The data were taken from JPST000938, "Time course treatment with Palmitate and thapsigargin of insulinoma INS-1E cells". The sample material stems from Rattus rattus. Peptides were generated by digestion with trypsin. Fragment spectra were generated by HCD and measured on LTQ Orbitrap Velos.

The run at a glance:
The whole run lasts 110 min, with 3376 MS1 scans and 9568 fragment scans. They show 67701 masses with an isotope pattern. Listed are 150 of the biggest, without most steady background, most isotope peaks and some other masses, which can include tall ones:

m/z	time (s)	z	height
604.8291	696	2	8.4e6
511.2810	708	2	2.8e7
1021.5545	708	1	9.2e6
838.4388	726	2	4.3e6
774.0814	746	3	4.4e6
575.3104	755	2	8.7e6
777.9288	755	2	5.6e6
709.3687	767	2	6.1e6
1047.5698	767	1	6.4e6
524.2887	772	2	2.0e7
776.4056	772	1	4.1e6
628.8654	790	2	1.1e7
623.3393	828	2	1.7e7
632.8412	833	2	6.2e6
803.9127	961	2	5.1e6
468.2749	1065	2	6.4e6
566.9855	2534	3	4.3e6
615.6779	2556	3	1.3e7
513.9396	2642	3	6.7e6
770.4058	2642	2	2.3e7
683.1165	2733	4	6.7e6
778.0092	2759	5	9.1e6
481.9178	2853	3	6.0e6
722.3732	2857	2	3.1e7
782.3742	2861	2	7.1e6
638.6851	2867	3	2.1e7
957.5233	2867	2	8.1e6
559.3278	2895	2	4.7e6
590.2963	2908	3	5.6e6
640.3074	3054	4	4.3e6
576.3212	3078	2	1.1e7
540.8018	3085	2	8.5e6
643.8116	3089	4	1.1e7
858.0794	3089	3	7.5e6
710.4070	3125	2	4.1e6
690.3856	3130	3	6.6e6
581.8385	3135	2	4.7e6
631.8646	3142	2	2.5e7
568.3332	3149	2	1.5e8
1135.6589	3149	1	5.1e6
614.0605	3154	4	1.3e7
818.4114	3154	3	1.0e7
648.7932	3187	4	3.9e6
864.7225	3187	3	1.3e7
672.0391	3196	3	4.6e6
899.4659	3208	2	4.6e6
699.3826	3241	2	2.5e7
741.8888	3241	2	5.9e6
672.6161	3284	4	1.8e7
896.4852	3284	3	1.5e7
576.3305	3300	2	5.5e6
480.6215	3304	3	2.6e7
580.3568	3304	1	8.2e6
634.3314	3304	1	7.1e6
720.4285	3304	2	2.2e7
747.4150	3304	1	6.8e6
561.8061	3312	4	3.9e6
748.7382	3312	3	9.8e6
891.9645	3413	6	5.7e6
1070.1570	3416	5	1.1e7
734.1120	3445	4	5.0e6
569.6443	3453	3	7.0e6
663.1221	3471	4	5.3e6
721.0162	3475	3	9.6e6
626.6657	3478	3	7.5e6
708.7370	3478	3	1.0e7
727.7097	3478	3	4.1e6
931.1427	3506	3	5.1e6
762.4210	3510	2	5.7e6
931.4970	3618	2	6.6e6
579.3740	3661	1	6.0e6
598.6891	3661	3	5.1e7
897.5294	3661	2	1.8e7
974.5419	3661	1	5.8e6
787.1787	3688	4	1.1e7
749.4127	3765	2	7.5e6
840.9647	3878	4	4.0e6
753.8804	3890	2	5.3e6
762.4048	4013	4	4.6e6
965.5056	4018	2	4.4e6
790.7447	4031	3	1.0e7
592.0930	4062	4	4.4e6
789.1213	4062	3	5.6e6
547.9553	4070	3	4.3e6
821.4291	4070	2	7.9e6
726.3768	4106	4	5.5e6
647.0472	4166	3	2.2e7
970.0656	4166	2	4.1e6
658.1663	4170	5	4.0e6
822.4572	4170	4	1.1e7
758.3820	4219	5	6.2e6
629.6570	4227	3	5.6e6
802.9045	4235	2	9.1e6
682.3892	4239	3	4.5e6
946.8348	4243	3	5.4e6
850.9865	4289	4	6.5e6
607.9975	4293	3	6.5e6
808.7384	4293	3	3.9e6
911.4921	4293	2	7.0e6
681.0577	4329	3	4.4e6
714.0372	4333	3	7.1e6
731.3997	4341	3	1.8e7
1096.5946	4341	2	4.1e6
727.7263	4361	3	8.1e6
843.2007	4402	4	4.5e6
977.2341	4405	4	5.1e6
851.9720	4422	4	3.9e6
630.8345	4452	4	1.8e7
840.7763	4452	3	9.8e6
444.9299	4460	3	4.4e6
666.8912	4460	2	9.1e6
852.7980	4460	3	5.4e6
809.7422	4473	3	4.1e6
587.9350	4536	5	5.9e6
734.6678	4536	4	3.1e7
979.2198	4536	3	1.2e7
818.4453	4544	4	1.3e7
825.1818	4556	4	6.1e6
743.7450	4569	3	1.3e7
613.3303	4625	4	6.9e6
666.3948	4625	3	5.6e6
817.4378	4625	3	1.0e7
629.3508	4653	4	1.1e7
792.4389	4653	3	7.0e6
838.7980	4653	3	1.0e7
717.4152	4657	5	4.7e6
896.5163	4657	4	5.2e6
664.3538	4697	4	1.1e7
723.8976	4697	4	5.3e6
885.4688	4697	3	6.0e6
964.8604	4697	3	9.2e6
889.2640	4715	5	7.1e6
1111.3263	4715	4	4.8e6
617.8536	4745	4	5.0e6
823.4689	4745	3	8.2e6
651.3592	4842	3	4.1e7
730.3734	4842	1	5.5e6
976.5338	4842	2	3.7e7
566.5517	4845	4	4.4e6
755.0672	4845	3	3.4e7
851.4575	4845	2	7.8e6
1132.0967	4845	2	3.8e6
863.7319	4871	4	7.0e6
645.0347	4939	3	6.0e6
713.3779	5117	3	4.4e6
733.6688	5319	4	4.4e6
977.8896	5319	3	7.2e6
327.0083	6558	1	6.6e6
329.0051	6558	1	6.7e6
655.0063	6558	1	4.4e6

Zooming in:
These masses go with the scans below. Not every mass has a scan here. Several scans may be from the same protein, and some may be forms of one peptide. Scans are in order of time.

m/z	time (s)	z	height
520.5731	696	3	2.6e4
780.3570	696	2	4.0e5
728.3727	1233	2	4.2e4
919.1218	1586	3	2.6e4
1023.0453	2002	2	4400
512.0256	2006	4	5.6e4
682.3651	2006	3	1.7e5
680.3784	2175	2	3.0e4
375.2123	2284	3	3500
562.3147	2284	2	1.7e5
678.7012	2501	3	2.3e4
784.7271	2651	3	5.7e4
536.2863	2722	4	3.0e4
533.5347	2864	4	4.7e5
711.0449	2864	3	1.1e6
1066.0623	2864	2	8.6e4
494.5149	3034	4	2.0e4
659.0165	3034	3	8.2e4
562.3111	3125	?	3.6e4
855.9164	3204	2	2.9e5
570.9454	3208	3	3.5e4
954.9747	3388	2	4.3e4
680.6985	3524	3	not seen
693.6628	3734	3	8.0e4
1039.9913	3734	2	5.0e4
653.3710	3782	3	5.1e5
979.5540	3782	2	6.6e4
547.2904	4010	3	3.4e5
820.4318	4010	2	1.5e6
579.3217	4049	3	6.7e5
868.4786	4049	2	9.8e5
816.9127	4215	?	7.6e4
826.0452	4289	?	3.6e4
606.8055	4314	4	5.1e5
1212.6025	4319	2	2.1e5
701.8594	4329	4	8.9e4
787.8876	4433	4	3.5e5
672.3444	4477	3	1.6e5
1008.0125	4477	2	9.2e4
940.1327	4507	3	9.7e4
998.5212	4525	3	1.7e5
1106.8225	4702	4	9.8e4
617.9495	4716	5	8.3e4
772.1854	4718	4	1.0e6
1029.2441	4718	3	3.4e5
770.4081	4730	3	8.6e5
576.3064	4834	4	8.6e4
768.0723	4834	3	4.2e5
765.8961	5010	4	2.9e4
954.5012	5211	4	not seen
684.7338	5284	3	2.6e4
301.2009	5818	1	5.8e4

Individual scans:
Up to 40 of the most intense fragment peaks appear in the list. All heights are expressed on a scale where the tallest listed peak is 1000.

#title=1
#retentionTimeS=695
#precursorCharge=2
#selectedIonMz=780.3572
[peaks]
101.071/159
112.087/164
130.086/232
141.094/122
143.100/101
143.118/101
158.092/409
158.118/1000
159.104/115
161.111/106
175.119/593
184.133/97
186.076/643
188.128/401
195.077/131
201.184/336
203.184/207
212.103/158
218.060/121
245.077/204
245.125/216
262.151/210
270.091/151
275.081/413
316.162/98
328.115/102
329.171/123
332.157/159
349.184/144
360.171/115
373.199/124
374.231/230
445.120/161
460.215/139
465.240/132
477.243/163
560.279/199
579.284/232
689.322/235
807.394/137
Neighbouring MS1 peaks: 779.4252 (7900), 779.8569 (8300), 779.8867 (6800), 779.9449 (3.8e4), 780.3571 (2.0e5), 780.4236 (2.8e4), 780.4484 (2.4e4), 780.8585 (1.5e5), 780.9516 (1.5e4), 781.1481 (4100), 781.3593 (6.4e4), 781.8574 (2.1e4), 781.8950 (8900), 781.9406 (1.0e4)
Suggested sequence: [+304.2054]-C[+57.0215]GGIDEM[+15.9949]QSSR [99%]
From: Zinc finger protein 148 (Znf148, Q62806, Rattus norvegicus)
Annotated peaks: 175.12 y1 | 262.15 y2 | 349.18 y3 | 477.24 y4 | 465.24 b1 | 579.28 b3 | 807.39 b5 | 158.09 y1-NH3 | 245.13 y2-NH3 | 332.16 y3-NH3 | 460.22 y4-NH3 | 560.28 y5-CH4SO | 689.32 y6-CH4SO | 101.07 immonium Q | 112.09 immonium R-NH3

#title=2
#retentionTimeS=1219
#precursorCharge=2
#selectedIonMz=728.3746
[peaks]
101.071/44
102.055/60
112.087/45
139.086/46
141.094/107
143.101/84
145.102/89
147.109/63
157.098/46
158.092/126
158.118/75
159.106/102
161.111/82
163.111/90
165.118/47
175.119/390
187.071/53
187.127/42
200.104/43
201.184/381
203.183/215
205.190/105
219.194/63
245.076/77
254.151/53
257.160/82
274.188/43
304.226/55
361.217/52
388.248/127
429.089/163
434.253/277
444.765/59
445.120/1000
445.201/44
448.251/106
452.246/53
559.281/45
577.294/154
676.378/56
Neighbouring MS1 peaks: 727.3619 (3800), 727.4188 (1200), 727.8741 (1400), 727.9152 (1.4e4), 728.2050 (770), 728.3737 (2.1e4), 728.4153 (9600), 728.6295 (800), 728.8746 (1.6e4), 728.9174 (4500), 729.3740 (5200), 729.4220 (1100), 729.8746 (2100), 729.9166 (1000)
Suggested sequence: [+304.2054]-M[+15.9949]LGAADESSVR [99%]
From: Kinesin-like protein KIF21A (Kif21a, D3ZCG2, Rattus norvegicus)
Annotated peaks: 175.12 y1 | 274.19 y2 | 361.22 y3 | 448.25 y4 | 577.29 y5 | 452.25 b1 | 158.09 y1-NH3 | 257.16 y2-NH3 | 559.28 y5-H2O | 200.10 int(GAA) | 102.06 immonium E | 112.09 immonium R-NH3

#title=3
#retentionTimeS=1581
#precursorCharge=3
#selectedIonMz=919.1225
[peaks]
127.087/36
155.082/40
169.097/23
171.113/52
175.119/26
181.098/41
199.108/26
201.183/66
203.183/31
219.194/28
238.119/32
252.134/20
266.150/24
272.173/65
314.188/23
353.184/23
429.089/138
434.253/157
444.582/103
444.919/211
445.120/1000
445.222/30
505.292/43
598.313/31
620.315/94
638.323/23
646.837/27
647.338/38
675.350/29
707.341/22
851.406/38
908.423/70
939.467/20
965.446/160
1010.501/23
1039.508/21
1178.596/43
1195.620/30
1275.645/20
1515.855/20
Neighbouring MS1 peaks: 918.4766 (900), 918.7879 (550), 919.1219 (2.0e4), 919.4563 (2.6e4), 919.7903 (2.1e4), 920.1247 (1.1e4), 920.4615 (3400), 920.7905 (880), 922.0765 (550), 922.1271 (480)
Suggested sequence: [+304.2054]-EADSSGGGPTATAGPPAAAEEAQRPR [99%]
From: MTSS I-BAR domain containing 1 (Mtss1, A0ABK0LKU5, Rattus norvegicus)
Annotated peaks: 175.12 y1 | 272.17 y2 | 314.19 y5++ | 1195.62 y11 | 598.31 y11++ | 646.84 y12++ | 675.35 y13++ | 434.25 b1 | 505.29 b2 | 620.32 b3 | 707.34 b4 | 851.41 b6 | 908.42 b7 | 965.45 b8 | 939.47 y8-NH3 | 1010.50 y9-NH3 | 1178.60 y11-NH3 | 1275.65 y12-NH3 | 638.32 y12-NH3++ | 252.13 int(GPP) | 266.15 int(PPA) | 647.34 y12++ isotope

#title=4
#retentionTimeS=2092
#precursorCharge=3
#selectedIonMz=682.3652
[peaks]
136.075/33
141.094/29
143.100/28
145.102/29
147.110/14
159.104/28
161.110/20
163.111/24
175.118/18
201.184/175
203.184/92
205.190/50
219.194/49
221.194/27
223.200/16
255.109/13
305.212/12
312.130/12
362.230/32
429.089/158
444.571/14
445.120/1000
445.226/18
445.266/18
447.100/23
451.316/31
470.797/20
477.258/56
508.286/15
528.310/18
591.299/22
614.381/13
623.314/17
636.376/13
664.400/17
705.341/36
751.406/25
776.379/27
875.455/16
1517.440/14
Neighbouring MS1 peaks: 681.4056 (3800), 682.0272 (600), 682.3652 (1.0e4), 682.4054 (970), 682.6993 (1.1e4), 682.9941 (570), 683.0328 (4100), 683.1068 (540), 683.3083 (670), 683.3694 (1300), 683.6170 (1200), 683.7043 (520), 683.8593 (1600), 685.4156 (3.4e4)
Suggested sequence: [+304.2054]-GDNNAVDDRGLYK[+304.2054] [90%]
From: Signal peptidase complex catalytic subunit SEC11A (Sec11a, P42667, Rattus norvegicus)
Annotated peaks: 451.32 y1 | 614.38 y2 | 470.80 y5++ | 528.31 y6++ | 362.23 b1 | 477.26 b2 | 591.30 b3 | 705.34 b4 | 776.38 b5 | 875.46 b6 | 136.08 immonium Y | 305.21 intact tag

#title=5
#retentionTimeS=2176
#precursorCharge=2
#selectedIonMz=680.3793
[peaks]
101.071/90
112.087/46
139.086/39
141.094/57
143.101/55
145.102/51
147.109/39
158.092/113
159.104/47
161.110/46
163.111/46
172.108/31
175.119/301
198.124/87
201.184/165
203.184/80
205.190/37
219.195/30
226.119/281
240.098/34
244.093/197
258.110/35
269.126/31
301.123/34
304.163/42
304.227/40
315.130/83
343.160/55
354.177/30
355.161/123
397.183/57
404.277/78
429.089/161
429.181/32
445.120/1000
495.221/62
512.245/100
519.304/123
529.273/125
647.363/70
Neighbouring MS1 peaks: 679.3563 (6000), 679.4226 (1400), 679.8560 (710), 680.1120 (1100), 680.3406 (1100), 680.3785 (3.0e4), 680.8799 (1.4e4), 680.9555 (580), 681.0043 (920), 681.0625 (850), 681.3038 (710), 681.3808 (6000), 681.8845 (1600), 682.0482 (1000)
Suggested sequence: [+304.2054]-VDQALPQER [99%]
From: Disco-interacting protein 2 homolog C (Dip2c, D3ZZB0, Rattus norvegicus)
Annotated peaks: 175.12 y1 | 304.16 y2 | 529.27 y4 | 404.28 b1 | 519.30 b2 | 647.36 b3 | 158.09 y1-NH3 | 512.25 y4-NH3 | 315.13 int(DQA) | 355.16 int(PQE) | 101.07 immonium Q | 112.09 immonium R-NH3

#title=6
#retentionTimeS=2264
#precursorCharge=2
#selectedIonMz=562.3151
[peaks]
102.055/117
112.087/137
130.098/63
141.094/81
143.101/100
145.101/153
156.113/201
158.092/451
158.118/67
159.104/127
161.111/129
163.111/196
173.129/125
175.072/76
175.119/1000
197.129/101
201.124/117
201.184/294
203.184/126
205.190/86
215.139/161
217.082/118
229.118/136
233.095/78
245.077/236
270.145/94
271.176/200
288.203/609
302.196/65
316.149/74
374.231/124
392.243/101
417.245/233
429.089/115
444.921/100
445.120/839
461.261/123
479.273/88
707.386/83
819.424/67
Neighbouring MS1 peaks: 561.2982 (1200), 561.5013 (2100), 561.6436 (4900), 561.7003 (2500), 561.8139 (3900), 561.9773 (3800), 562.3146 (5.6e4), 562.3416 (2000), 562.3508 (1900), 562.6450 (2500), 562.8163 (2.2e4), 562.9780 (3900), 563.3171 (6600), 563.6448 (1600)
Suggested sequence: [+304.2054]-SSLDELR [90%]
From: CD2-associated protein (Cd2ap, F1LRS8, Rattus norvegicus)
Annotated peaks: 175.12 y1 | 288.20 y2 | 417.25 y3 | 392.24 b1 | 479.27 b2 | 707.39 b4 | 158.09 y1-NH3 | 271.18 y2-NH3 | 461.26 b2-H2O | 316.15 int(SLD) | 102.06 immonium E | 112.09 immonium R-NH3

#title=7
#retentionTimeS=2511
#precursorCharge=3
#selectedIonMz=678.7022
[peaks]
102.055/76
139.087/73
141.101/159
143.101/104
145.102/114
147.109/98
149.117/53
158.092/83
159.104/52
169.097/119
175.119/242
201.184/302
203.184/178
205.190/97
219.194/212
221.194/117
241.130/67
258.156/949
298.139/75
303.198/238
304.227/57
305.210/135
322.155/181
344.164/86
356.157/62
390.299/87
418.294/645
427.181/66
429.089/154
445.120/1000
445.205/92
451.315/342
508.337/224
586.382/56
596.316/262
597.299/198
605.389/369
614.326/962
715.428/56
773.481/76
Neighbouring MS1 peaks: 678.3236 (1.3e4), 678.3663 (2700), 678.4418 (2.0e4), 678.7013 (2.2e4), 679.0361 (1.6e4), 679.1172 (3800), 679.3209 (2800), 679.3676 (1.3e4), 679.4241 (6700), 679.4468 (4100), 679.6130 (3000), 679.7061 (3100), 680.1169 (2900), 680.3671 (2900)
Suggested sequence: [+304.2054]-LPAEESENSPAPGK[+304.2054] [99%]
From: Synphilin-1 (Sncaip, A6IX21, Rattus norvegicus)
Annotated peaks: 451.32 y1 | 508.34 y2 | 605.39 y3 | 303.20 y3++ | 773.48 y5 | 418.29 b1 | 586.38 b3 | 715.43 b4 | 390.30 a1 | 298.14 int(PAE) | 427.18 int(PAEE) | 102.06 immonium E | 305.21 intact tag

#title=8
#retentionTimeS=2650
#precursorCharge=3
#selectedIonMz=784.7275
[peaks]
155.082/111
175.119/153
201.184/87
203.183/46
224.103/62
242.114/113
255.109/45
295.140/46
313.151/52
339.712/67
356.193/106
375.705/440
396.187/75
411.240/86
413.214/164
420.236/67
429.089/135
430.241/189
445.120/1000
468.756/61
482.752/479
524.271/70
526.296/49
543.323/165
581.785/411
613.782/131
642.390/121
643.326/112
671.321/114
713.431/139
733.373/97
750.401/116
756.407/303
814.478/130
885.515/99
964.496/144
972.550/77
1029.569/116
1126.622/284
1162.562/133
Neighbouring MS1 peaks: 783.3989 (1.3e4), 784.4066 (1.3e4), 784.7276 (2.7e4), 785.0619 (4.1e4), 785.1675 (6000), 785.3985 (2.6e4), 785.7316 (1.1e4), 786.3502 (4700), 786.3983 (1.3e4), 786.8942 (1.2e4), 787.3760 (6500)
Suggested sequence: [+304.2054]-SRSDVDM[+15.9949]DPGSATAVLGPTR [99%]
From: Rho guanine nucleotide exchange factor 1 (Arhgef1, A0A0G2JU01, Rattus norvegicus)
Annotated peaks: 175.12 y1 | 430.24 y4 | 543.32 y5 | 642.39 y6 | 713.43 y7 | 814.48 y8 | 885.52 y9 | 972.55 y10 | 1029.57 y11 | 1126.62 y12 | 750.40 b4 | 375.71 b4++ | 964.50 b6 | 482.75 b6++ | 613.78 b8++ | 356.19 y3-NH3 | 413.21 y4-NH3 | 526.30 y5-NH3 | 733.37 b4-NH3 | 1162.56 b8-CH4SO | 155.08 int(PG) | 224.10 int(PGS-H2O) | 242.11 int(PGS) | 313.15 int(PGSA)

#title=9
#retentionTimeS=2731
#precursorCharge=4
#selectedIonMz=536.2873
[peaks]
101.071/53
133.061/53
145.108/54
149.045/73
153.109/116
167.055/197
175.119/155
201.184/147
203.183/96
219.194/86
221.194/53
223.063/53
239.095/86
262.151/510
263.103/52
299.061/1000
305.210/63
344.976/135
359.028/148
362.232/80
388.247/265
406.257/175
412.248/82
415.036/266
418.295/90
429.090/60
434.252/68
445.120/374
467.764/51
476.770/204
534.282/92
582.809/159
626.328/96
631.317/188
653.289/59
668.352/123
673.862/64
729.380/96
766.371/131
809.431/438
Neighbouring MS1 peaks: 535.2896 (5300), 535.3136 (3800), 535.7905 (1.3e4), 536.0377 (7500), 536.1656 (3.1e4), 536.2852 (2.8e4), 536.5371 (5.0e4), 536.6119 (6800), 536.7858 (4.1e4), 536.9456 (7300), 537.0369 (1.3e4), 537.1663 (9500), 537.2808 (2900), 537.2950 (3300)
Suggested sequence: not identified

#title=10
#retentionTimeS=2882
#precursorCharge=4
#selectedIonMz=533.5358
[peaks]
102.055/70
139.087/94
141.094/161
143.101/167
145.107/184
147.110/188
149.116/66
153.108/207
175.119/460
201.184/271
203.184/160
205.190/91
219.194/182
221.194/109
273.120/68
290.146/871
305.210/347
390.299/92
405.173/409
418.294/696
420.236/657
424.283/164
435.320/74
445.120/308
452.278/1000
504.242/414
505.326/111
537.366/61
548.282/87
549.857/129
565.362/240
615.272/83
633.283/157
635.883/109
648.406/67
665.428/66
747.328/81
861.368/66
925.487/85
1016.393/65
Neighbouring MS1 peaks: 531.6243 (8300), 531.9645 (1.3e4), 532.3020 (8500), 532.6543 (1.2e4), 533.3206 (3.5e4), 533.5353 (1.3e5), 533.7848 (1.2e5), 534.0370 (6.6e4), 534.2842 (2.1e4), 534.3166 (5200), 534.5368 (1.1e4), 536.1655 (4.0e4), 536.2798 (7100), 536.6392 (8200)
Suggested sequence: [+304.2054]-FLTK[+304.2054]GDNNEVDDR [99%]
From: Signal peptidase complex catalytic subunit SEC11C (Sec11c, Q9WTR7, Rattus norvegicus)
Annotated peaks: 175.12 y1 | 290.15 y2 | 405.17 y3 | 504.24 y4 | 633.28 y5 | 747.33 y6 | 861.37 y7 | 452.28 b1 | 565.36 b2 | 549.86 b4++ | 635.88 b6++ | 273.12 y2-NH3 | 615.27 y5-H2O | 1016.39 y9-NH3 | 648.41 b3-H2O | 424.28 a1 | 537.37 a2 | 102.06 immonium E | 305.21 intact tag

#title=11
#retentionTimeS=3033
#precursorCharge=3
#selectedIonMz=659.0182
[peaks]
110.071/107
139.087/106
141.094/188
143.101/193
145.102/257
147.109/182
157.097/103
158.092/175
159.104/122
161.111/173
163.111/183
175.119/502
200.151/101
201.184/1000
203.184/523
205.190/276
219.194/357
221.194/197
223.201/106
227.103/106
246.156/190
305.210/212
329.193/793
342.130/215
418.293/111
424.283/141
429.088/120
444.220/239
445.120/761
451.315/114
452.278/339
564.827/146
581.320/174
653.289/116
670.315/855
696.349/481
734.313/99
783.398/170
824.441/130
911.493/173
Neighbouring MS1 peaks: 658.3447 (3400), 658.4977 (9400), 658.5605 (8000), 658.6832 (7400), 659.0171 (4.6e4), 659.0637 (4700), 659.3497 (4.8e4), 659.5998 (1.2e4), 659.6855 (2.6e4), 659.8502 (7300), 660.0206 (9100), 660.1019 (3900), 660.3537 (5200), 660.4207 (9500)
Suggested sequence: [+304.2054]-FEDK[+304.2054]LPEDM[+15.9949]AR [99%]
From: Serine/threonine-protein kinase MRCK beta (Cdc42bpb, Q7TT49, Rattus norvegicus)
Annotated peaks: 175.12 y1 | 246.16 y2 | 734.31 y6 | 452.28 b1 | 581.32 b2 | 696.35 b3 | 564.83 b4++ | 158.09 y1-NH3 | 329.19 y3-CH4SO | 444.22 y4-CH4SO | 670.32 y6-CH4SO | 783.40 y7-CH4SO | 424.28 a1 | 342.13 int(PED) | 305.21 intact tag

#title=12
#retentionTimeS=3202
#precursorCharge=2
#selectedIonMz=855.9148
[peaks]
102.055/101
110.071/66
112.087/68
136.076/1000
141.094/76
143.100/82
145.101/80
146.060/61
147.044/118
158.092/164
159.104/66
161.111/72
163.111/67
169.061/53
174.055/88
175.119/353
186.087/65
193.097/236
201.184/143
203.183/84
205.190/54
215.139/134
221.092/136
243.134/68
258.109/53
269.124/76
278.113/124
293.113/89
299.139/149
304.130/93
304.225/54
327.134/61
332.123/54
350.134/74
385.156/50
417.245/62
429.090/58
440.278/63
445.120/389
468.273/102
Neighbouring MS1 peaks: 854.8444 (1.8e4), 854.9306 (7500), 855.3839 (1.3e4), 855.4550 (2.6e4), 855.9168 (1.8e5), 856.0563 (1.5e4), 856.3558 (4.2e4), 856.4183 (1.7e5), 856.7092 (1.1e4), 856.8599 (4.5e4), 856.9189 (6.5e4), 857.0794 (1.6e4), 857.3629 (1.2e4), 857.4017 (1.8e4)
Suggested sequence: [+304.2054]-YYNAEGYELER [90%]
From: ATP-binding cassette sub-family B member 6 (Abcb6, O70595, Rattus norvegicus)
Annotated peaks: 175.12 y1 | 417.25 y3 | 468.27 b1 | 158.09 y1-NH3 | 440.28 a1 | 258.11 int(AEG) | 332.12 int(EGY-H2O) | 350.13 int(EGY) | 102.06 immonium E | 112.09 immonium R-NH3 | 136.08 immonium Y

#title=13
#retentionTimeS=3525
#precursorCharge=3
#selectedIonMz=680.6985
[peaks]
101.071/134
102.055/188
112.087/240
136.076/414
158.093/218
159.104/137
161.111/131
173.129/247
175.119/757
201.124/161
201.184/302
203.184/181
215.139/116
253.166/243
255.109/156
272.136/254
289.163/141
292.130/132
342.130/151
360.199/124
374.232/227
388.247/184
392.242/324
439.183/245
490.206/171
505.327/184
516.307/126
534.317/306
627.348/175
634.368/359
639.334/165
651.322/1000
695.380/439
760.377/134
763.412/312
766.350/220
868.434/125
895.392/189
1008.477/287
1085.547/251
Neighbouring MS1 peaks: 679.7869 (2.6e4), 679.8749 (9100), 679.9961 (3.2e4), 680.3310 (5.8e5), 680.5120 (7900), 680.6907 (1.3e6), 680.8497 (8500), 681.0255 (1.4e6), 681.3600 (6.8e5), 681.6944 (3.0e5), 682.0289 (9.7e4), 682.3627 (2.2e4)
Suggested sequence: [+304.2054]-SLEELRLEDYQANR [90%]
From: Nuclear pore complex protein Nup98-Nup96 (Nup98, P49793, Rattus norvegicus)
Annotated peaks: 175.12 y1 | 289.16 y2 | 360.20 y3 | 651.32 y5 | 766.35 y6 | 895.39 y7 | 1008.48 y8 | 639.33 y10++ | 392.24 b1 | 505.33 b2 | 634.37 b3 | 763.41 b4 | 695.38 b9++ | 158.09 y1-NH3 | 272.14 y2-NH3 | 292.13 int(YQ) | 101.07 immonium Q | 102.06 immonium E | 112.09 immonium R-NH3 | 136.08 immonium Y

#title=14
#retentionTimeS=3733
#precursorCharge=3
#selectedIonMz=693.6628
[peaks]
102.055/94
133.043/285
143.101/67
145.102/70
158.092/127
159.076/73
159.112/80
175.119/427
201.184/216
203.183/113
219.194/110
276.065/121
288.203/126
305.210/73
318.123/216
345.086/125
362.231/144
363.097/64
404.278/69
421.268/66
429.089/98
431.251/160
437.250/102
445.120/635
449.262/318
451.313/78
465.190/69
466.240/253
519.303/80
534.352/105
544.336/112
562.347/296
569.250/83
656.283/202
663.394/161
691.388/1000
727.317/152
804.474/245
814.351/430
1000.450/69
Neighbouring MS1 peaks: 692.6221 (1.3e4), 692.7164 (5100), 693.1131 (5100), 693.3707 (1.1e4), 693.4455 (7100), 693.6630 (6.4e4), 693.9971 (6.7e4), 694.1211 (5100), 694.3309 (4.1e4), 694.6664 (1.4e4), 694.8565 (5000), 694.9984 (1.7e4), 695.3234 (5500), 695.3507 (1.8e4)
Suggested sequence: [+304.2054]-GSLELC[+57.0215]DSVSASSFC[+57.0215]R [99%]
From: U3 small nucleolar ribonucleoprotein protein IMP3 (Imp3, B2RZ12, Rattus norvegicus)
Annotated peaks: 175.12 y1 | 569.25 y4 | 656.28 y5 | 727.32 y6 | 814.35 y7 | 1000.45 y9 | 362.23 b1 | 449.26 b2 | 562.35 b3 | 691.39 b4 | 804.47 b5 | 158.09 y1-NH3 | 318.12 y2-NH3 | 465.19 y3-NH3 | 431.25 b2-H2O | 544.34 b3-H2O | 421.27 a2 | 534.35 a3 | 663.39 a4 | 159.08 int(SA) | 276.07 int(C[+57.0215]D) | 345.09 int(C[+57.0215]DS-H2O) | 363.10 int(C[+57.0215]DS) | 102.06 immonium E | 133.04 immonium C(cam) | 305.21 intact tag

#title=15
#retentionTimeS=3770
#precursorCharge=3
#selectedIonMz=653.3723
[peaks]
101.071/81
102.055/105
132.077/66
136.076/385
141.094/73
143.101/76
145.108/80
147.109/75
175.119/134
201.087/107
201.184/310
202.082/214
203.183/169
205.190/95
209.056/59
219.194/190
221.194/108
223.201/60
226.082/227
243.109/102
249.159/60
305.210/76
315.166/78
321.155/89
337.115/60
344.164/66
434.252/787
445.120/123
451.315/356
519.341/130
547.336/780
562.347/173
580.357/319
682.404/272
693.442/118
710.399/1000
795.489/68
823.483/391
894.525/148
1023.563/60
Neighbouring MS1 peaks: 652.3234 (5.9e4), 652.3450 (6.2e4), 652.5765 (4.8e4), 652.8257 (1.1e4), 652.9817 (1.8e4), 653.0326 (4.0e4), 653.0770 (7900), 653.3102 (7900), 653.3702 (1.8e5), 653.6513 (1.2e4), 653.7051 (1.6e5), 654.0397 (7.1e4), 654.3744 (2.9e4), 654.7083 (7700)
Suggested sequence: [+304.2054]-ELYLAENQIEK[+304.2054] [99%]
From: Leucine rich repeat containing 40 (Lrrc40, A0A8I6GL58, Rattus norvegicus)
Annotated peaks: 451.32 y1 | 580.36 y2 | 693.44 y3 | 434.25 b1 | 547.34 b2 | 710.40 b3 | 823.48 b4 | 894.53 b5 | 1023.56 b6 | 562.35 y2-H2O | 519.34 a2 | 682.40 a3 | 795.49 a4 | 201.09 int(AE) | 243.11 int(NQ) | 101.07 immonium Q | 102.06 immonium E | 136.08 immonium Y | 305.21 intact tag

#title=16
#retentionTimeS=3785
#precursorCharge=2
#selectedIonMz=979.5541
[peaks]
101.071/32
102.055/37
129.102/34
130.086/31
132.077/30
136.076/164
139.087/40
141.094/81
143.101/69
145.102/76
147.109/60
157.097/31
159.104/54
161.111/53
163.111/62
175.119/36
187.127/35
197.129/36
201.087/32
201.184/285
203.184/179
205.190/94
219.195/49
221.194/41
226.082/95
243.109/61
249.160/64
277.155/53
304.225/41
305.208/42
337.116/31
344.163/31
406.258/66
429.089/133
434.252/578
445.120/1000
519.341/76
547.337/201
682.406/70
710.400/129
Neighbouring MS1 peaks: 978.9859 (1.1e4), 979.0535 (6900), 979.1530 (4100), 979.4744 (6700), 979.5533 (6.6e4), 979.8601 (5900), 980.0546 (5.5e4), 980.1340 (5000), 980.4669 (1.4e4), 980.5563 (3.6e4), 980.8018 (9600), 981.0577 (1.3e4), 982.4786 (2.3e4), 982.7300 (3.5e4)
The same neutral mass as scan 15, at another charge and at about the same time. Recurring here: that scan's b1, b2 and b3.
Suggested sequence: [+304.2054]-ELYLAENQIEK[+304.2054] [90%]
From: Leucine rich repeat containing 40 (Lrrc40, A0A8I6GL58, Rattus norvegicus)
Annotated peaks: 434.25 b1 | 547.34 b2 | 710.40 b3 | 406.26 a1 | 519.34 a2 | 682.41 a3 | 101.07 immonium Q | 102.06 immonium E | 136.08 immonium Y | 305.21 intact tag

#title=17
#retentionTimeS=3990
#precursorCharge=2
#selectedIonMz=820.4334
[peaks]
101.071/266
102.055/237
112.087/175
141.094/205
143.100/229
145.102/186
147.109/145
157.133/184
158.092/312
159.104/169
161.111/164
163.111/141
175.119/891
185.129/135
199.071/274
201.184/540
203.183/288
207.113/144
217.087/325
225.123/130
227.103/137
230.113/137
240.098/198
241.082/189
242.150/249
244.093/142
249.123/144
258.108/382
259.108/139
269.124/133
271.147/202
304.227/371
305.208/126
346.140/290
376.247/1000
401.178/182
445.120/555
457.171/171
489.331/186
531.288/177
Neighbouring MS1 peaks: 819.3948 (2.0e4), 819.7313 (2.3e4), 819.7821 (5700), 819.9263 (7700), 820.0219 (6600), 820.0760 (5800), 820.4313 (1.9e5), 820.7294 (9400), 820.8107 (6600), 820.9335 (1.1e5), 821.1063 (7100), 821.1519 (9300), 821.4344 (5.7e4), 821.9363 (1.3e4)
Suggested sequence: [+304.2054]-ALQEFSELNER [90%]
From: Serine/threonine-protein kinase MRCK beta (Cdc42bpb, Q7TT49, Rattus norvegicus)
Annotated peaks: 175.12 y1 | 531.29 y4 | 376.25 b1 | 489.33 b2 | 158.09 y1-NH3 | 401.18 y3-NH3 | 101.07 immonium Q | 102.06 immonium E | 112.09 immonium R-NH3 | 305.21 intact tag

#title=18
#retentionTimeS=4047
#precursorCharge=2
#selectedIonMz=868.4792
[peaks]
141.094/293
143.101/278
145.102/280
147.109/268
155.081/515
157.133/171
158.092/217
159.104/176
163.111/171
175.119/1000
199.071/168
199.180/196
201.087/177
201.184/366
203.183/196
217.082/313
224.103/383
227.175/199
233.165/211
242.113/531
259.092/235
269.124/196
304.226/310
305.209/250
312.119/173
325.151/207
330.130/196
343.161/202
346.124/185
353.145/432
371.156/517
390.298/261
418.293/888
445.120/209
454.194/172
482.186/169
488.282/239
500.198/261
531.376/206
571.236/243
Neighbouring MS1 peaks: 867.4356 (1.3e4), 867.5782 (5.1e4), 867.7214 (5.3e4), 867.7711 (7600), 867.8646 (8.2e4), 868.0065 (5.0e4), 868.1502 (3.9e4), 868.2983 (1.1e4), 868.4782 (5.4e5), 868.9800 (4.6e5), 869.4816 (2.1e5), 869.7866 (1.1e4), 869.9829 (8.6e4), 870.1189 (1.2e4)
Suggested sequence: [+304.2054]-ILFAPGSEEAIER [90%]
From: Kinesin-like protein KIF1A (Kif1a, F1M4A4, Rattus norvegicus)
Annotated peaks: 175.12 y1 | 488.28 y4 | 418.29 b1 | 531.38 b2 | 158.09 y1-NH3 | 390.30 a1 | 224.10 int(PGS-H2O) | 242.11 int(PGS) | 312.12 int(EEA-H2O) | 330.13 int(EEA) | 346.12 int(SEE) | 371.16 int(PGSE) | 500.20 int(PGSEE) | 571.24 int(PGSEEA) | 305.21 intact tag

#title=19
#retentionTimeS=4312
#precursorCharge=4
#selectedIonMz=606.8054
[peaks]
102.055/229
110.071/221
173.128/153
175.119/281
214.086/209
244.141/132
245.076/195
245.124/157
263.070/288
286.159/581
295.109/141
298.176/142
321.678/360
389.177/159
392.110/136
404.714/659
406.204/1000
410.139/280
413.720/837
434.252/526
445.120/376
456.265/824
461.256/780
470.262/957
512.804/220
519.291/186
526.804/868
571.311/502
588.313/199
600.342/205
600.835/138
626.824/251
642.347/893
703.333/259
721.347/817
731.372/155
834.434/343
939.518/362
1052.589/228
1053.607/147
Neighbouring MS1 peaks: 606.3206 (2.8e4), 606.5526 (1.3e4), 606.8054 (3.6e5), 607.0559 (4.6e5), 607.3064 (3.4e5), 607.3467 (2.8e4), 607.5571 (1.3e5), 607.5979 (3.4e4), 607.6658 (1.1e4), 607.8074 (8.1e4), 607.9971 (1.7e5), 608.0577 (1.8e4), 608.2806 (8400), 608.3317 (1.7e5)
Suggested sequence: [+304.2054]-EHAPSIIFM[+15.9949]DEIDSIGSSR [99%]
From: 26S proteasome regulatory subunit 8 (Psmc5, P62198, Rattus norvegicus)
Annotated peaks: 175.12 y1 | 406.20 y4 | 519.29 y5 | 721.35 y7 | 834.43 y8 | 434.25 b1 | 571.31 b2 | 286.16 b2++ | 642.35 b3 | 321.68 b3++ | 413.72 b5++ | 939.52 b6 | 470.26 b6++ | 1052.59 b7 | 526.80 b7++ | 600.34 b8++ | 731.37 b10++ | 244.14 y2-H2O | 245.12 y2-NH3 | 389.18 y4-NH3 | 588.31 y6-H2O | 703.33 y7-H2O | 404.71 b5-H2O++ | 461.26 b6-H2O++ | 245.08 int(DE) | 263.07 int(M[+15.9949]D) | 295.11 int(FM[+15.9949]) | 298.18 int(PSI) | 392.11 int(M[+15.9949]DE) | 410.14 int(FM[+15.9949]D) | 102.06 immonium E | 110.07 immonium H | 600.84 b8++ isotope | 1053.61 b7 isotope

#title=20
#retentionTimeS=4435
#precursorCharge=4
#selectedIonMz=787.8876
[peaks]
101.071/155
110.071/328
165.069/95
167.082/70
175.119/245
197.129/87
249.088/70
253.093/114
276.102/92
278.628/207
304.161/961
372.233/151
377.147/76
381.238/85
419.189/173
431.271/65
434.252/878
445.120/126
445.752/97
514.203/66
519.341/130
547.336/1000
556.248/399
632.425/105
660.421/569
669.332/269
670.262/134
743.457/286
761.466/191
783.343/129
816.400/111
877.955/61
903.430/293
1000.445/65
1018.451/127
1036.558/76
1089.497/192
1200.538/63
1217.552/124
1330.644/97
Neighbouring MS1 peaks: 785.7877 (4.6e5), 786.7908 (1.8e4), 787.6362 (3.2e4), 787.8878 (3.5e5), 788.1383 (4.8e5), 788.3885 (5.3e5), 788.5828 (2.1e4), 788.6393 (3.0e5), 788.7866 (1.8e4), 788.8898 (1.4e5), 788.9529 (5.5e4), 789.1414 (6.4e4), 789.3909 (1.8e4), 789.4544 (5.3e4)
Suggested sequence: [+304.2054]-ELLTM[+15.9949]QLADW[+31.9898]HQLQADSFIHDER [80%]
From: Nuclear pore complex protein Nup98-Nup96 (Nup98, P49793, Rattus norvegicus), if the peptide is right
Annotated peaks: 175.12 y1 | 304.16 y2 | 419.19 y3 | 556.25 y4 | 278.63 y4++ | 669.33 y5 | 816.40 y6 | 903.43 y7 | 1018.45 y8 | 1089.50 y9 | 1217.55 y10 | 1330.64 y11 | 1000.45 y16++ | 434.25 b1 | 547.34 b2 | 660.42 b3 | 761.47 b4 | 1036.56 b6 | 1200.54 y10-NH3 | 743.46 b4-H2O | 519.34 a2 | 632.43 a3 | 249.09 int(TM[+15.9949]) | 253.09 int(HD) | 276.10 int(M[+15.9949]Q) | 377.15 int(TM[+15.9949]Q) | 101.07 immonium Q | 110.07 immonium H

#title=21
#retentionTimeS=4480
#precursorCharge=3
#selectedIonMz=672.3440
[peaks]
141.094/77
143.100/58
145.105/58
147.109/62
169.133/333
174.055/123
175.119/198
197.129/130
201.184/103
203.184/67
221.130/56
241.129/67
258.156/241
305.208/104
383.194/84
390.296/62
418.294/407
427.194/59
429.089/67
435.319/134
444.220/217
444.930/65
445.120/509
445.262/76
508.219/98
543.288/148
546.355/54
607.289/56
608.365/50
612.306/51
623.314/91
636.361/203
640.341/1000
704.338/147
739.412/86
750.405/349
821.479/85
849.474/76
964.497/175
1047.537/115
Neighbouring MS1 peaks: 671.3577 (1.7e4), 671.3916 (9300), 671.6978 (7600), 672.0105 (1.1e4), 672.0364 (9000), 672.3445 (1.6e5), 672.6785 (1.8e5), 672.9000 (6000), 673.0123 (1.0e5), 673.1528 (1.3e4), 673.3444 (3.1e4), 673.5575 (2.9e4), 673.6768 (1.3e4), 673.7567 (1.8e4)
Suggested sequence: [+304.2054]-LW[+31.9898]NVDTFVPVGEM[+15.9949]R [90%]
From: Kinesin-like protein KIF21A (Kif21a, D3ZCG2, Rattus norvegicus)
Annotated peaks: 175.12 y1 | 508.22 y4 | 607.29 y5 | 704.34 y6 | 418.29 b1 | 636.36 b2 | 750.41 b3 | 849.47 b4 | 964.50 b5 | 258.16 y2-CH4SO | 444.22 y4-CH4SO | 543.29 y5-CH4SO | 640.34 y6-CH4SO | 739.41 y7-CH4SO | 1047.54 b6-H2O | 390.30 a1 | 608.37 a2 | 821.48 a4 | 383.19 int(PVGE) | 305.21 intact tag

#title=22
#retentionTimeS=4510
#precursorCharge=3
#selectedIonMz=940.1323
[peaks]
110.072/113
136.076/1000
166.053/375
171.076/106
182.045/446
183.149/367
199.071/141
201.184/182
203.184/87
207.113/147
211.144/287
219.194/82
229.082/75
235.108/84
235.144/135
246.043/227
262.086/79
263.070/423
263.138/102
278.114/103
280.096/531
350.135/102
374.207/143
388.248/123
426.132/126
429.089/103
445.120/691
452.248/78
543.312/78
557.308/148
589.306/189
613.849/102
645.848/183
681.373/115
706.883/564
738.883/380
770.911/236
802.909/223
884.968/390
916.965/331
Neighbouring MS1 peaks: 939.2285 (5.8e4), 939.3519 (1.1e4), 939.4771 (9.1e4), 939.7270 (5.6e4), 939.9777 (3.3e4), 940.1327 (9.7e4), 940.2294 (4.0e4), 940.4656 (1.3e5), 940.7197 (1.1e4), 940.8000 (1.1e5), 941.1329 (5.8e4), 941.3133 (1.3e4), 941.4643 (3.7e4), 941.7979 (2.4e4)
Suggested sequence: [+304.2054]-M[+15.9949]HLRDGFLADQLDPIYVAYNM[+15.9949] [90%]
From: Disco-interacting protein 2 homolog C (Dip2c, D3ZZB0, Rattus norvegicus)
Annotated peaks: 166.05 y1 | 280.10 y2 | 452.25 b1 | 589.31 b2 | 645.85 b8++ | 681.37 b9++ | 738.88 b10++ | 802.91 b11++ | 916.97 b13++ | 262.09 y2-H2O | 263.07 y2-NH3 | 426.13 y3-NH3 | 183.15 int(PI-CO) | 207.11 int(AY-CO) | 211.14 int(PI) | 235.11 int(AY) | 235.14 int(YV-CO) | 263.14 int(YV) | 278.11 int(YN) | 374.21 int(PIY) | 110.07 immonium H | 136.08 immonium Y

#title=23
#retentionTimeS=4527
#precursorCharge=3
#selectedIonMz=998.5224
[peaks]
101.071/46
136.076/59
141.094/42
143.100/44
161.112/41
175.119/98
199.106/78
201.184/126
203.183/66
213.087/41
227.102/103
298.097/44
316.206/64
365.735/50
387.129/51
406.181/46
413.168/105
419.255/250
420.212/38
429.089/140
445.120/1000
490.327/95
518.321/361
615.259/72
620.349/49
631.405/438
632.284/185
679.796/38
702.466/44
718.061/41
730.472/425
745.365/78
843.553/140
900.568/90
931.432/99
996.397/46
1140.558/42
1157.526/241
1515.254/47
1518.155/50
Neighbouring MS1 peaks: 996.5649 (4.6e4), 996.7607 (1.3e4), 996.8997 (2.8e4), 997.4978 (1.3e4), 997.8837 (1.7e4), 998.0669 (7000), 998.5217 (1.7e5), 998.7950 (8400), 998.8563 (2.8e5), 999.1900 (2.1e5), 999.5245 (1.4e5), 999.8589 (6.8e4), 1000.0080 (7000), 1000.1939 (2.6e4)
Suggested sequence: [+304.2054]-NVLVIGTTGSQTTFLPEGELPEC[+57.0215]AR [99%]
From: DNA damage inducible 1 homolog 2 (Ddi2, A0A8I5Y0Y2, Rattus norvegicus)
Annotated peaks: 175.12 y1 | 406.18 y3 | 632.28 y5 | 745.37 y6 | 931.43 y8 | 1157.53 y10 | 419.26 b1 | 518.32 b2 | 631.41 b3 | 730.47 b4 | 843.55 b5 | 900.57 b6 | 615.26 y5-NH3 | 490.33 a2 | 199.11 int(PE-CO) | 227.10 int(PE) | 387.13 int(PEC[+57.0215]) | 413.17 int(PEGE) | 101.07 immonium Q

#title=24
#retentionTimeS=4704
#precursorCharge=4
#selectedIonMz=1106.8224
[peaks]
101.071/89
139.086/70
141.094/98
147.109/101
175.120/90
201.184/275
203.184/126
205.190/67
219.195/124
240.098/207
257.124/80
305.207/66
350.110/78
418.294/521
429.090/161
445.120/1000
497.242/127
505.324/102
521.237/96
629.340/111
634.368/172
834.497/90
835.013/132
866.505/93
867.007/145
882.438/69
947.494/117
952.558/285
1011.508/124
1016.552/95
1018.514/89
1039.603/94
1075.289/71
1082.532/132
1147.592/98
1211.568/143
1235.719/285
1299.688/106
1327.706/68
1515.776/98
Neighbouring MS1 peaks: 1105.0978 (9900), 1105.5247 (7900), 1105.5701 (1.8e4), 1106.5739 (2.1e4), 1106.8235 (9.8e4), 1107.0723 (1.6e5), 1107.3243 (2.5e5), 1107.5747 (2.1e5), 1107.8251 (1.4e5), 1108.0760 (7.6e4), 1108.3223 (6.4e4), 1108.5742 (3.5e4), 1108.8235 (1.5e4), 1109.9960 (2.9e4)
Suggested sequence: no peptide assigned

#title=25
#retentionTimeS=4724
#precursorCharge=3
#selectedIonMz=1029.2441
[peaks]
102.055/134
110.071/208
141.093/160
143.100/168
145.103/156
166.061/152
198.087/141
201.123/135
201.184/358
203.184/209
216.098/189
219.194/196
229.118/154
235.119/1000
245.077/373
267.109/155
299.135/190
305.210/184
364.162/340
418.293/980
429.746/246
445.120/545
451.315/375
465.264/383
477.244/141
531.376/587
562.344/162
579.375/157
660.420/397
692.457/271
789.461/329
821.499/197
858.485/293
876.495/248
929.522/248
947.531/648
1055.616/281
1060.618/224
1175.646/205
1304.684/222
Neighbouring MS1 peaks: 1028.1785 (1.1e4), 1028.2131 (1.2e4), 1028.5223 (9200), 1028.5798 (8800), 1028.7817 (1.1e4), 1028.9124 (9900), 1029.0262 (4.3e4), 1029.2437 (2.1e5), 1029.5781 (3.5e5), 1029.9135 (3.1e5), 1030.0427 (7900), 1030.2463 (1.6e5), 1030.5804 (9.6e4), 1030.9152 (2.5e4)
Suggested sequence: [+304.2054]-LIEESAIDEVVVTNTIPHEIQK[+304.2054] [99%]
From: Phosphoribosyl pyrophosphate synthase-associated protein 2 (Prpsap2, O08618, Rattus norvegicus)
Annotated peaks: 451.32 y1 | 579.38 y2 | 692.46 y3 | 821.50 y4 | 1055.62 y6 | 418.29 b1 | 531.38 b2 | 660.42 b3 | 789.46 b4 | 876.50 b5 | 947.53 b6 | 1060.62 b7 | 1175.65 b8 | 1304.68 b9 | 562.34 y2-NH3 | 858.49 b5-H2O | 929.52 b6-H2O | 198.09 int(TN-H2O) | 201.12 int(VT) | 216.10 int(TN) | 229.12 int(ID) | 235.12 int(PH) | 245.08 int(DE) | 267.11 int(HE) | 364.16 int(PHE) | 477.24 int(IPHE) | 102.06 immonium E | 110.07 immonium H | 305.21 intact tag

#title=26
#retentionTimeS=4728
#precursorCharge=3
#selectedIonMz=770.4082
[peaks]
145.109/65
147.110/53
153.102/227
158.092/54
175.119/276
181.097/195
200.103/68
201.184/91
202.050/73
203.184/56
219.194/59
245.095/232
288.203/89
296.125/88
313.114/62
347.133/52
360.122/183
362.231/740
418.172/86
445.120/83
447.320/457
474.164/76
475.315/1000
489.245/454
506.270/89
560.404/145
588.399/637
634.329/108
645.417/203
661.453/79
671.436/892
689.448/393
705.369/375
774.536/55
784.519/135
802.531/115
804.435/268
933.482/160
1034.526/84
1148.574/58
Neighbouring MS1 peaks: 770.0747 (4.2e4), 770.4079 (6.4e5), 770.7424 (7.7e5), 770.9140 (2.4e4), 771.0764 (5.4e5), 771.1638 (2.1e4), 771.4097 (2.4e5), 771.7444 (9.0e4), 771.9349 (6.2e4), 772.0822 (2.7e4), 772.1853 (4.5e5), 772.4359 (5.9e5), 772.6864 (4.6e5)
Suggested sequence: [+304.2054]-GLLTIPM[+15.9949]DNTEVAQW[+31.9898]LR [75%]; or [+304.2054]-GLLTIP[+15.9949]MDNTEVAQW[+31.9898]LR [15%]
The fragments leave the site open.
From: Golgi brefeldin A resistant guanine nucleotide exchange factor 1 (Gbf1, F1M8X9, Rattus norvegicus)
Annotated peaks, assuming the first: 175.12 y1 | 288.20 y2 | 506.27 y3 | 634.33 y4 | 705.37 y5 | 804.44 y6 | 933.48 y7 | 1034.53 y8 | 1148.57 y9 | 362.23 b1 | 475.32 b2 | 588.40 b3 | 689.45 b4 | 802.53 b5 | 158.09 y1-NH3 | 489.25 y3-NH3 | 671.44 b4-H2O | 784.52 b5-H2O | 447.32 a2 | 560.40 a3 | 661.45 a4 | 774.54 a5 | 200.10 int(AQ) | 245.10 int(PM[+15.9949]) | 347.13 int(QW[+31.9898]) | 360.12 int(PM[+15.9949]D) | 418.17 int(AQW[+31.9898]) | 474.16 int(PM[+15.9949]DN)

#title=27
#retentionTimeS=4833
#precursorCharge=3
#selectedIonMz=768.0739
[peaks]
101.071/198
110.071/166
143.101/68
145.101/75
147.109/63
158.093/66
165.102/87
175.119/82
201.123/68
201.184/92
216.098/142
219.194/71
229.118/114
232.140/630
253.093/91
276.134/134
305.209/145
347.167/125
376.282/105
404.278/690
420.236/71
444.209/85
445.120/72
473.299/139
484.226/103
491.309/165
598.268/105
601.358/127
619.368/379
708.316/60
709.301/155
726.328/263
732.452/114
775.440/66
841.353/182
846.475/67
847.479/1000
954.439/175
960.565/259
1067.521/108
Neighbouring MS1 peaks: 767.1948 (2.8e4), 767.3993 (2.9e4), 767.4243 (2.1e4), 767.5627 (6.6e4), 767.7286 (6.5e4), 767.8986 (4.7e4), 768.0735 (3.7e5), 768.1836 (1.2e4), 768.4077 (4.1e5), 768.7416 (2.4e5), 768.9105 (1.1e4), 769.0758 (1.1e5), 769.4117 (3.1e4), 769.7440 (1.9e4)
Suggested sequence: [+304.2054]-VSQLDLFQLLDQNHDGR [99%]
From: Transmembrane prolyl 4-hydroxylase (P4htm, A6I372, Rattus norvegicus)
Annotated peaks: 175.12 y1 | 232.14 y2 | 347.17 y3 | 484.23 y4 | 598.27 y5 | 726.33 y6 | 841.35 y7 | 954.44 y8 | 1067.52 y9 | 404.28 b1 | 491.31 b2 | 619.37 b3 | 732.45 b4 | 847.48 b5 | 960.57 b6 | 158.09 y1-NH3 | 708.32 y6-H2O | 709.30 y6-NH3 | 473.30 b2-H2O | 601.36 b3-H2O | 376.28 a1 | 201.12 int(LD-CO) | 216.10 int(SQ) | 229.12 int(LD) | 253.09 int(HD) | 276.13 int(FQ) | 444.21 int(SQLD) | 101.07 immonium Q | 110.07 immonium H | 305.21 intact tag

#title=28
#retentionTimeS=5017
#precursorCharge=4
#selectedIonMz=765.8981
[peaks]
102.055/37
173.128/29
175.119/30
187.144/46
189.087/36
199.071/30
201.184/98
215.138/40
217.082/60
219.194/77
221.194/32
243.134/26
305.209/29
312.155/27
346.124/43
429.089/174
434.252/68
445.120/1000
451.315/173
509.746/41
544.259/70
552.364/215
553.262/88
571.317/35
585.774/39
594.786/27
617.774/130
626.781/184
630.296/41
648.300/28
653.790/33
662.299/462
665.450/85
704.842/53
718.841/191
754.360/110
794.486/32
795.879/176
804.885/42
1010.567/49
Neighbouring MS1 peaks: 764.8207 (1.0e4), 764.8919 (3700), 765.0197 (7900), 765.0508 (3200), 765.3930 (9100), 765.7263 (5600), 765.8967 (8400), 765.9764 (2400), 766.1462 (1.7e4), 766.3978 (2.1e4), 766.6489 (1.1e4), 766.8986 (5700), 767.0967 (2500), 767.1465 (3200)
Suggested sequence: [+304.2054]-EHGFENSM[+15.9949]ALATIESISEELTK[+304.2054] [99%]
From: Synaptotagmin-like protein 5 (Sytl5, Q812E4, Rattus norvegicus)
Annotated peaks: 451.32 y1 | 552.36 y2 | 665.45 y3 | 794.49 y4 | 1010.57 y6 | 434.25 b1 | 571.32 b2 | 509.75 b6++ | 553.26 b7++ | 626.78 b8++ | 662.30 b9++ | 718.84 b10++ | 754.36 b11++ | 804.89 b12++ | 544.26 b7-H2O++ | 617.77 b8-H2O++ | 653.79 b9-NH3++ | 795.88 b12-H2O++ | 187.14 int(TI-CO) | 189.09 int(ES-CO) | 199.07 int(ES-H2O) | 215.14 int(TI) | 217.08 int(ES) | 243.13 int(IE) | 346.12 int(SEE) | 102.06 immonium E | 305.21 intact tag

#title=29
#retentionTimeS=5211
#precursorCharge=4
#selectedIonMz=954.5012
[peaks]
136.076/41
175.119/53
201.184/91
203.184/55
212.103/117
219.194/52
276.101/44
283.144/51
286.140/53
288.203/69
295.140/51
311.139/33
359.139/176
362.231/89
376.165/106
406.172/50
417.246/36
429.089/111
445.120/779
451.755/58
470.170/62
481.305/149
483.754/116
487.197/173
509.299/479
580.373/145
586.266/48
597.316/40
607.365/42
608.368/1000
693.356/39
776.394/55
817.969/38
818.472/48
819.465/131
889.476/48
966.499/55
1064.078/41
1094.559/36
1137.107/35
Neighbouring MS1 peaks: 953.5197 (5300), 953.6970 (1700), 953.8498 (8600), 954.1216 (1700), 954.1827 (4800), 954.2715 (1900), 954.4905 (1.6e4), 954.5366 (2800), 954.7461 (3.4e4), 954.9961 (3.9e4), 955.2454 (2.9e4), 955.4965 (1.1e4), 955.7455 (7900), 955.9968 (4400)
Suggested sequence: [+304.2054]-GFVPNM[+15.9949]QVEGVFYVNDALEK[+304.2054]LM[+15.9949]FEELR [90%]
From: RNA-splicing ligase RtcB homolog (Rtcb, Q6AYT3, Rattus norvegicus)
Annotated peaks: 175.12 y1 | 288.20 y2 | 417.25 y3 | 693.36 y5 | 362.23 b1 | 509.30 b2 | 608.37 b3 | 819.47 b5 | 966.50 b6 | 1094.56 b7 | 776.39 y6-CH4SO | 889.48 y7-CH4SO | 481.31 a2 | 580.37 a3 | 212.10 int(PN) | 276.10 int(M[+15.9949]Q) | 283.14 int(FY-CO) | 286.14 int(VEG) | 311.14 int(FY) | 359.14 int(PNM[+15.9949]) | 487.20 int(PNM[+15.9949]Q) | 586.27 int(PNM[+15.9949]QV) | 136.08 immonium Y

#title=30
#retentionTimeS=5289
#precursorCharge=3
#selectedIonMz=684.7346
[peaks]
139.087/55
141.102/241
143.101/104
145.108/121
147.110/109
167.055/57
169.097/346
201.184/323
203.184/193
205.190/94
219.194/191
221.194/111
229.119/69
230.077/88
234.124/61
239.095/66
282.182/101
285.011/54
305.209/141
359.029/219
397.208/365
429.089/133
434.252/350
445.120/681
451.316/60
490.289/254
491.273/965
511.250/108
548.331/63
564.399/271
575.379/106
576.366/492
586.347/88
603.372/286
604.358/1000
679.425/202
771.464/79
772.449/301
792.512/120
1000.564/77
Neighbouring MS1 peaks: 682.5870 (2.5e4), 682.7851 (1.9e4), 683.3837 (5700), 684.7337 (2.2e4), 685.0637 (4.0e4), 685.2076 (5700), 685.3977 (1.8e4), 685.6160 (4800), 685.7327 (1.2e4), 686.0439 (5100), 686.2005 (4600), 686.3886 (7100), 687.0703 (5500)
Suggested sequence: [+304.2054]-YPGAVLSGNLPDLK[+304.2054] [60%]
From: Vacuolar protein sorting 13 homolog D (Vps13d, A0A8I6GHP9, Rattus norvegicus), if the peptide is right
Annotated peaks: 451.32 y1 | 564.40 y2 | 679.43 y3 | 604.36 b3-H2O | 305.21 intact tag

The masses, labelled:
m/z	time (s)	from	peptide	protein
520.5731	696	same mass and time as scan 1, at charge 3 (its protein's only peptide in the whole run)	[+304.2054]-C[+57.0215]GGIDEM[+15.9949]QSSR	Znf148 (rests on one peptide)
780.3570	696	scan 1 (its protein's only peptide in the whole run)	[+304.2054]-C[+57.0215]GGIDEM[+15.9949]QSSR	Znf148 (rests on one peptide)
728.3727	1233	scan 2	[+304.2054]-M[+15.9949]LGAADESSVR	Kif21a
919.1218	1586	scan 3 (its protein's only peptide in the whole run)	[+304.2054]-EADSSGGGPTATAGPPAAAEEAQRPR	Mtss1 (rests on one peptide)
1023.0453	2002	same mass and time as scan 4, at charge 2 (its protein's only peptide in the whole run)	[+304.2054]-GDNNAVDDRGLYK[+304.2054]	Sec11a (rests on one peptide)
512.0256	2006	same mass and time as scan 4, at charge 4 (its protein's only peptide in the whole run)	[+304.2054]-GDNNAVDDRGLYK[+304.2054]	Sec11a (rests on one peptide)
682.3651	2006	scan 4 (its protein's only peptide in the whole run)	[+304.2054]-GDNNAVDDRGLYK[+304.2054]	Sec11a (rests on one peptide)
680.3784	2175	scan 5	[+304.2054]-VDQALPQER	Dip2c
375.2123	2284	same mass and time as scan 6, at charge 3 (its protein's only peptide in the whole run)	[+304.2054]-SSLDELR	Cd2ap (rests on one peptide)
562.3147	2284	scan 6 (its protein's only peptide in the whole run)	[+304.2054]-SSLDELR	Cd2ap (rests on one peptide)
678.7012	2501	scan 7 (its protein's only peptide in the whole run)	[+304.2054]-LPAEESENSPAPGK[+304.2054]	Sncaip (rests on one peptide)
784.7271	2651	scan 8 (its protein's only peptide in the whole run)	[+304.2054]-SRSDVDM[+15.9949]DPGSATAVLGPTR	Arhgef1 (rests on one peptide)
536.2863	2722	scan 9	unknown	-
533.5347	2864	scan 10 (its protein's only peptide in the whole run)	[+304.2054]-FLTK[+304.2054]GDNNEVDDR	Sec11c (rests on one peptide)
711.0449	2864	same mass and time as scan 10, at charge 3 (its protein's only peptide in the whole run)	[+304.2054]-FLTK[+304.2054]GDNNEVDDR	Sec11c (rests on one peptide)
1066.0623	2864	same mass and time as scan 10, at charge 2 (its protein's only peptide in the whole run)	[+304.2054]-FLTK[+304.2054]GDNNEVDDR	Sec11c (rests on one peptide)
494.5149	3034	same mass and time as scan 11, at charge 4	[+304.2054]-FEDK[+304.2054]LPEDM[+15.9949]AR	Cdc42bpb
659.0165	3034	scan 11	[+304.2054]-FEDK[+304.2054]LPEDM[+15.9949]AR	Cdc42bpb
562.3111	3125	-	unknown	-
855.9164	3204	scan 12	[+304.2054]-YYNAEGYELER	Abcb6
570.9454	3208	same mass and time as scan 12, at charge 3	[+304.2054]-YYNAEGYELER	Abcb6
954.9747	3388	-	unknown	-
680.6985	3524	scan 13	[+304.2054]-SLEELRLEDYQANR	Nup98
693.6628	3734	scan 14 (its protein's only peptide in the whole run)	[+304.2054]-GSLELC[+57.0215]DSVSASSFC[+57.0215]R	Imp3 (rests on one peptide)
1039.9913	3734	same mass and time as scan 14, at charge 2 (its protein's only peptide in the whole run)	[+304.2054]-GSLELC[+57.0215]DSVSASSFC[+57.0215]R	Imp3 (rests on one peptide)
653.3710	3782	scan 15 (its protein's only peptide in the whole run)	[+304.2054]-ELYLAENQIEK[+304.2054]	Lrrc40 (rests on one peptide)
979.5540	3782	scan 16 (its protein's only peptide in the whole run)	[+304.2054]-ELYLAENQIEK[+304.2054]	Lrrc40 (rests on one peptide)
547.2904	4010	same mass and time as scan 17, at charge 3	[+304.2054]-ALQEFSELNER	Cdc42bpb
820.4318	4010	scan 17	[+304.2054]-ALQEFSELNER	Cdc42bpb
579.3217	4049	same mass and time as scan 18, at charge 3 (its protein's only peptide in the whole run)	[+304.2054]-ILFAPGSEEAIER	Kif1a (rests on one peptide)
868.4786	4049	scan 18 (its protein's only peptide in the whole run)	[+304.2054]-ILFAPGSEEAIER	Kif1a (rests on one peptide)
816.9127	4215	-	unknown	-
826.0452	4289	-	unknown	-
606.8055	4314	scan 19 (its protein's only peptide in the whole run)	[+304.2054]-EHAPSIIFM[+15.9949]DEIDSIGSSR	Psmc5 (rests on one peptide)
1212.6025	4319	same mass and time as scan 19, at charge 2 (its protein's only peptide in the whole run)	[+304.2054]-EHAPSIIFM[+15.9949]DEIDSIGSSR	Psmc5 (rests on one peptide)
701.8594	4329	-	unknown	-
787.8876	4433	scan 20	[+304.2054]-ELLTM[+15.9949]QLADW[+31.9898]HQLQADSFIHDER (uncertain)	Nup98, if the peptide is right
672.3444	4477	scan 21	[+304.2054]-LW[+31.9898]NVDTFVPVGEM[+15.9949]R	Kif21a
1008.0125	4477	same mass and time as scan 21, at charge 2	[+304.2054]-LW[+31.9898]NVDTFVPVGEM[+15.9949]R	Kif21a
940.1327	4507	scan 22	[+304.2054]-M[+15.9949]HLRDGFLADQLDPIYVAYNM[+15.9949]	Dip2c
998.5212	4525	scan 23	[+304.2054]-NVLVIGTTGSQTTFLPEGELPEC[+57.0215]AR	Ddi2
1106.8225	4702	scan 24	unknown	-
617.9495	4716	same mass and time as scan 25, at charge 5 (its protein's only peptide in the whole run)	[+304.2054]-LIEESAIDEVVVTNTIPHEIQK[+304.2054]	Prpsap2 (rests on one peptide)
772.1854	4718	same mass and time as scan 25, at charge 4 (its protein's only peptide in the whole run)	[+304.2054]-LIEESAIDEVVVTNTIPHEIQK[+304.2054]	Prpsap2 (rests on one peptide)
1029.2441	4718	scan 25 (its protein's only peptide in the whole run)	[+304.2054]-LIEESAIDEVVVTNTIPHEIQK[+304.2054]	Prpsap2 (rests on one peptide)
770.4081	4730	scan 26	[+304.2054]-GLLTIPM[+15.9949]DNTEVAQW[+31.9898]LR (site uncertain)	Gbf1
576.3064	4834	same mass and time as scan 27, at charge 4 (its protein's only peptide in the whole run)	[+304.2054]-VSQLDLFQLLDQNHDGR	P4htm (rests on one peptide)
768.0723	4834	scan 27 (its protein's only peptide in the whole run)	[+304.2054]-VSQLDLFQLLDQNHDGR	P4htm (rests on one peptide)
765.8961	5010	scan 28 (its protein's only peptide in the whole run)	[+304.2054]-EHGFENSM[+15.9949]ALATIESISEELTK[+304.2054]	Sytl5 (rests on one peptide)
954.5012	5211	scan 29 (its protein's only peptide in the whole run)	[+304.2054]-GFVPNM[+15.9949]QVEGVFYVNDALEK[+304.2054]LM[+15.9949]FEELR	Rtcb (rests on one peptide)
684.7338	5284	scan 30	[+304.2054]-YPGAVLSGNLPDLK[+304.2054] (uncertain)	Vps13d, if the peptide is right
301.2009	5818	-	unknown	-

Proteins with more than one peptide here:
- Scans 2 and 21: 2 peptides of Kinesin-like protein KIF21A (Kif21a, D3ZCG2, Rattus norvegicus). These scans cover residues 1-11 and 1608-1621 of its 1672 residues.
- Scans 5 and 22: 2 peptides of Disco-interacting protein 2 homolog C (Dip2c, D3ZZB0, Rattus norvegicus). These scans cover residues 110-118 and 1596-1616 of its 1616 residues.
- Scans 11 and 17: 2 peptides of Serine/threonine-protein kinase MRCK beta (Cdc42bpb, Q7TT49, Rattus norvegicus). These scans cover residues 168-178 and 573-583 of its 1713 residues.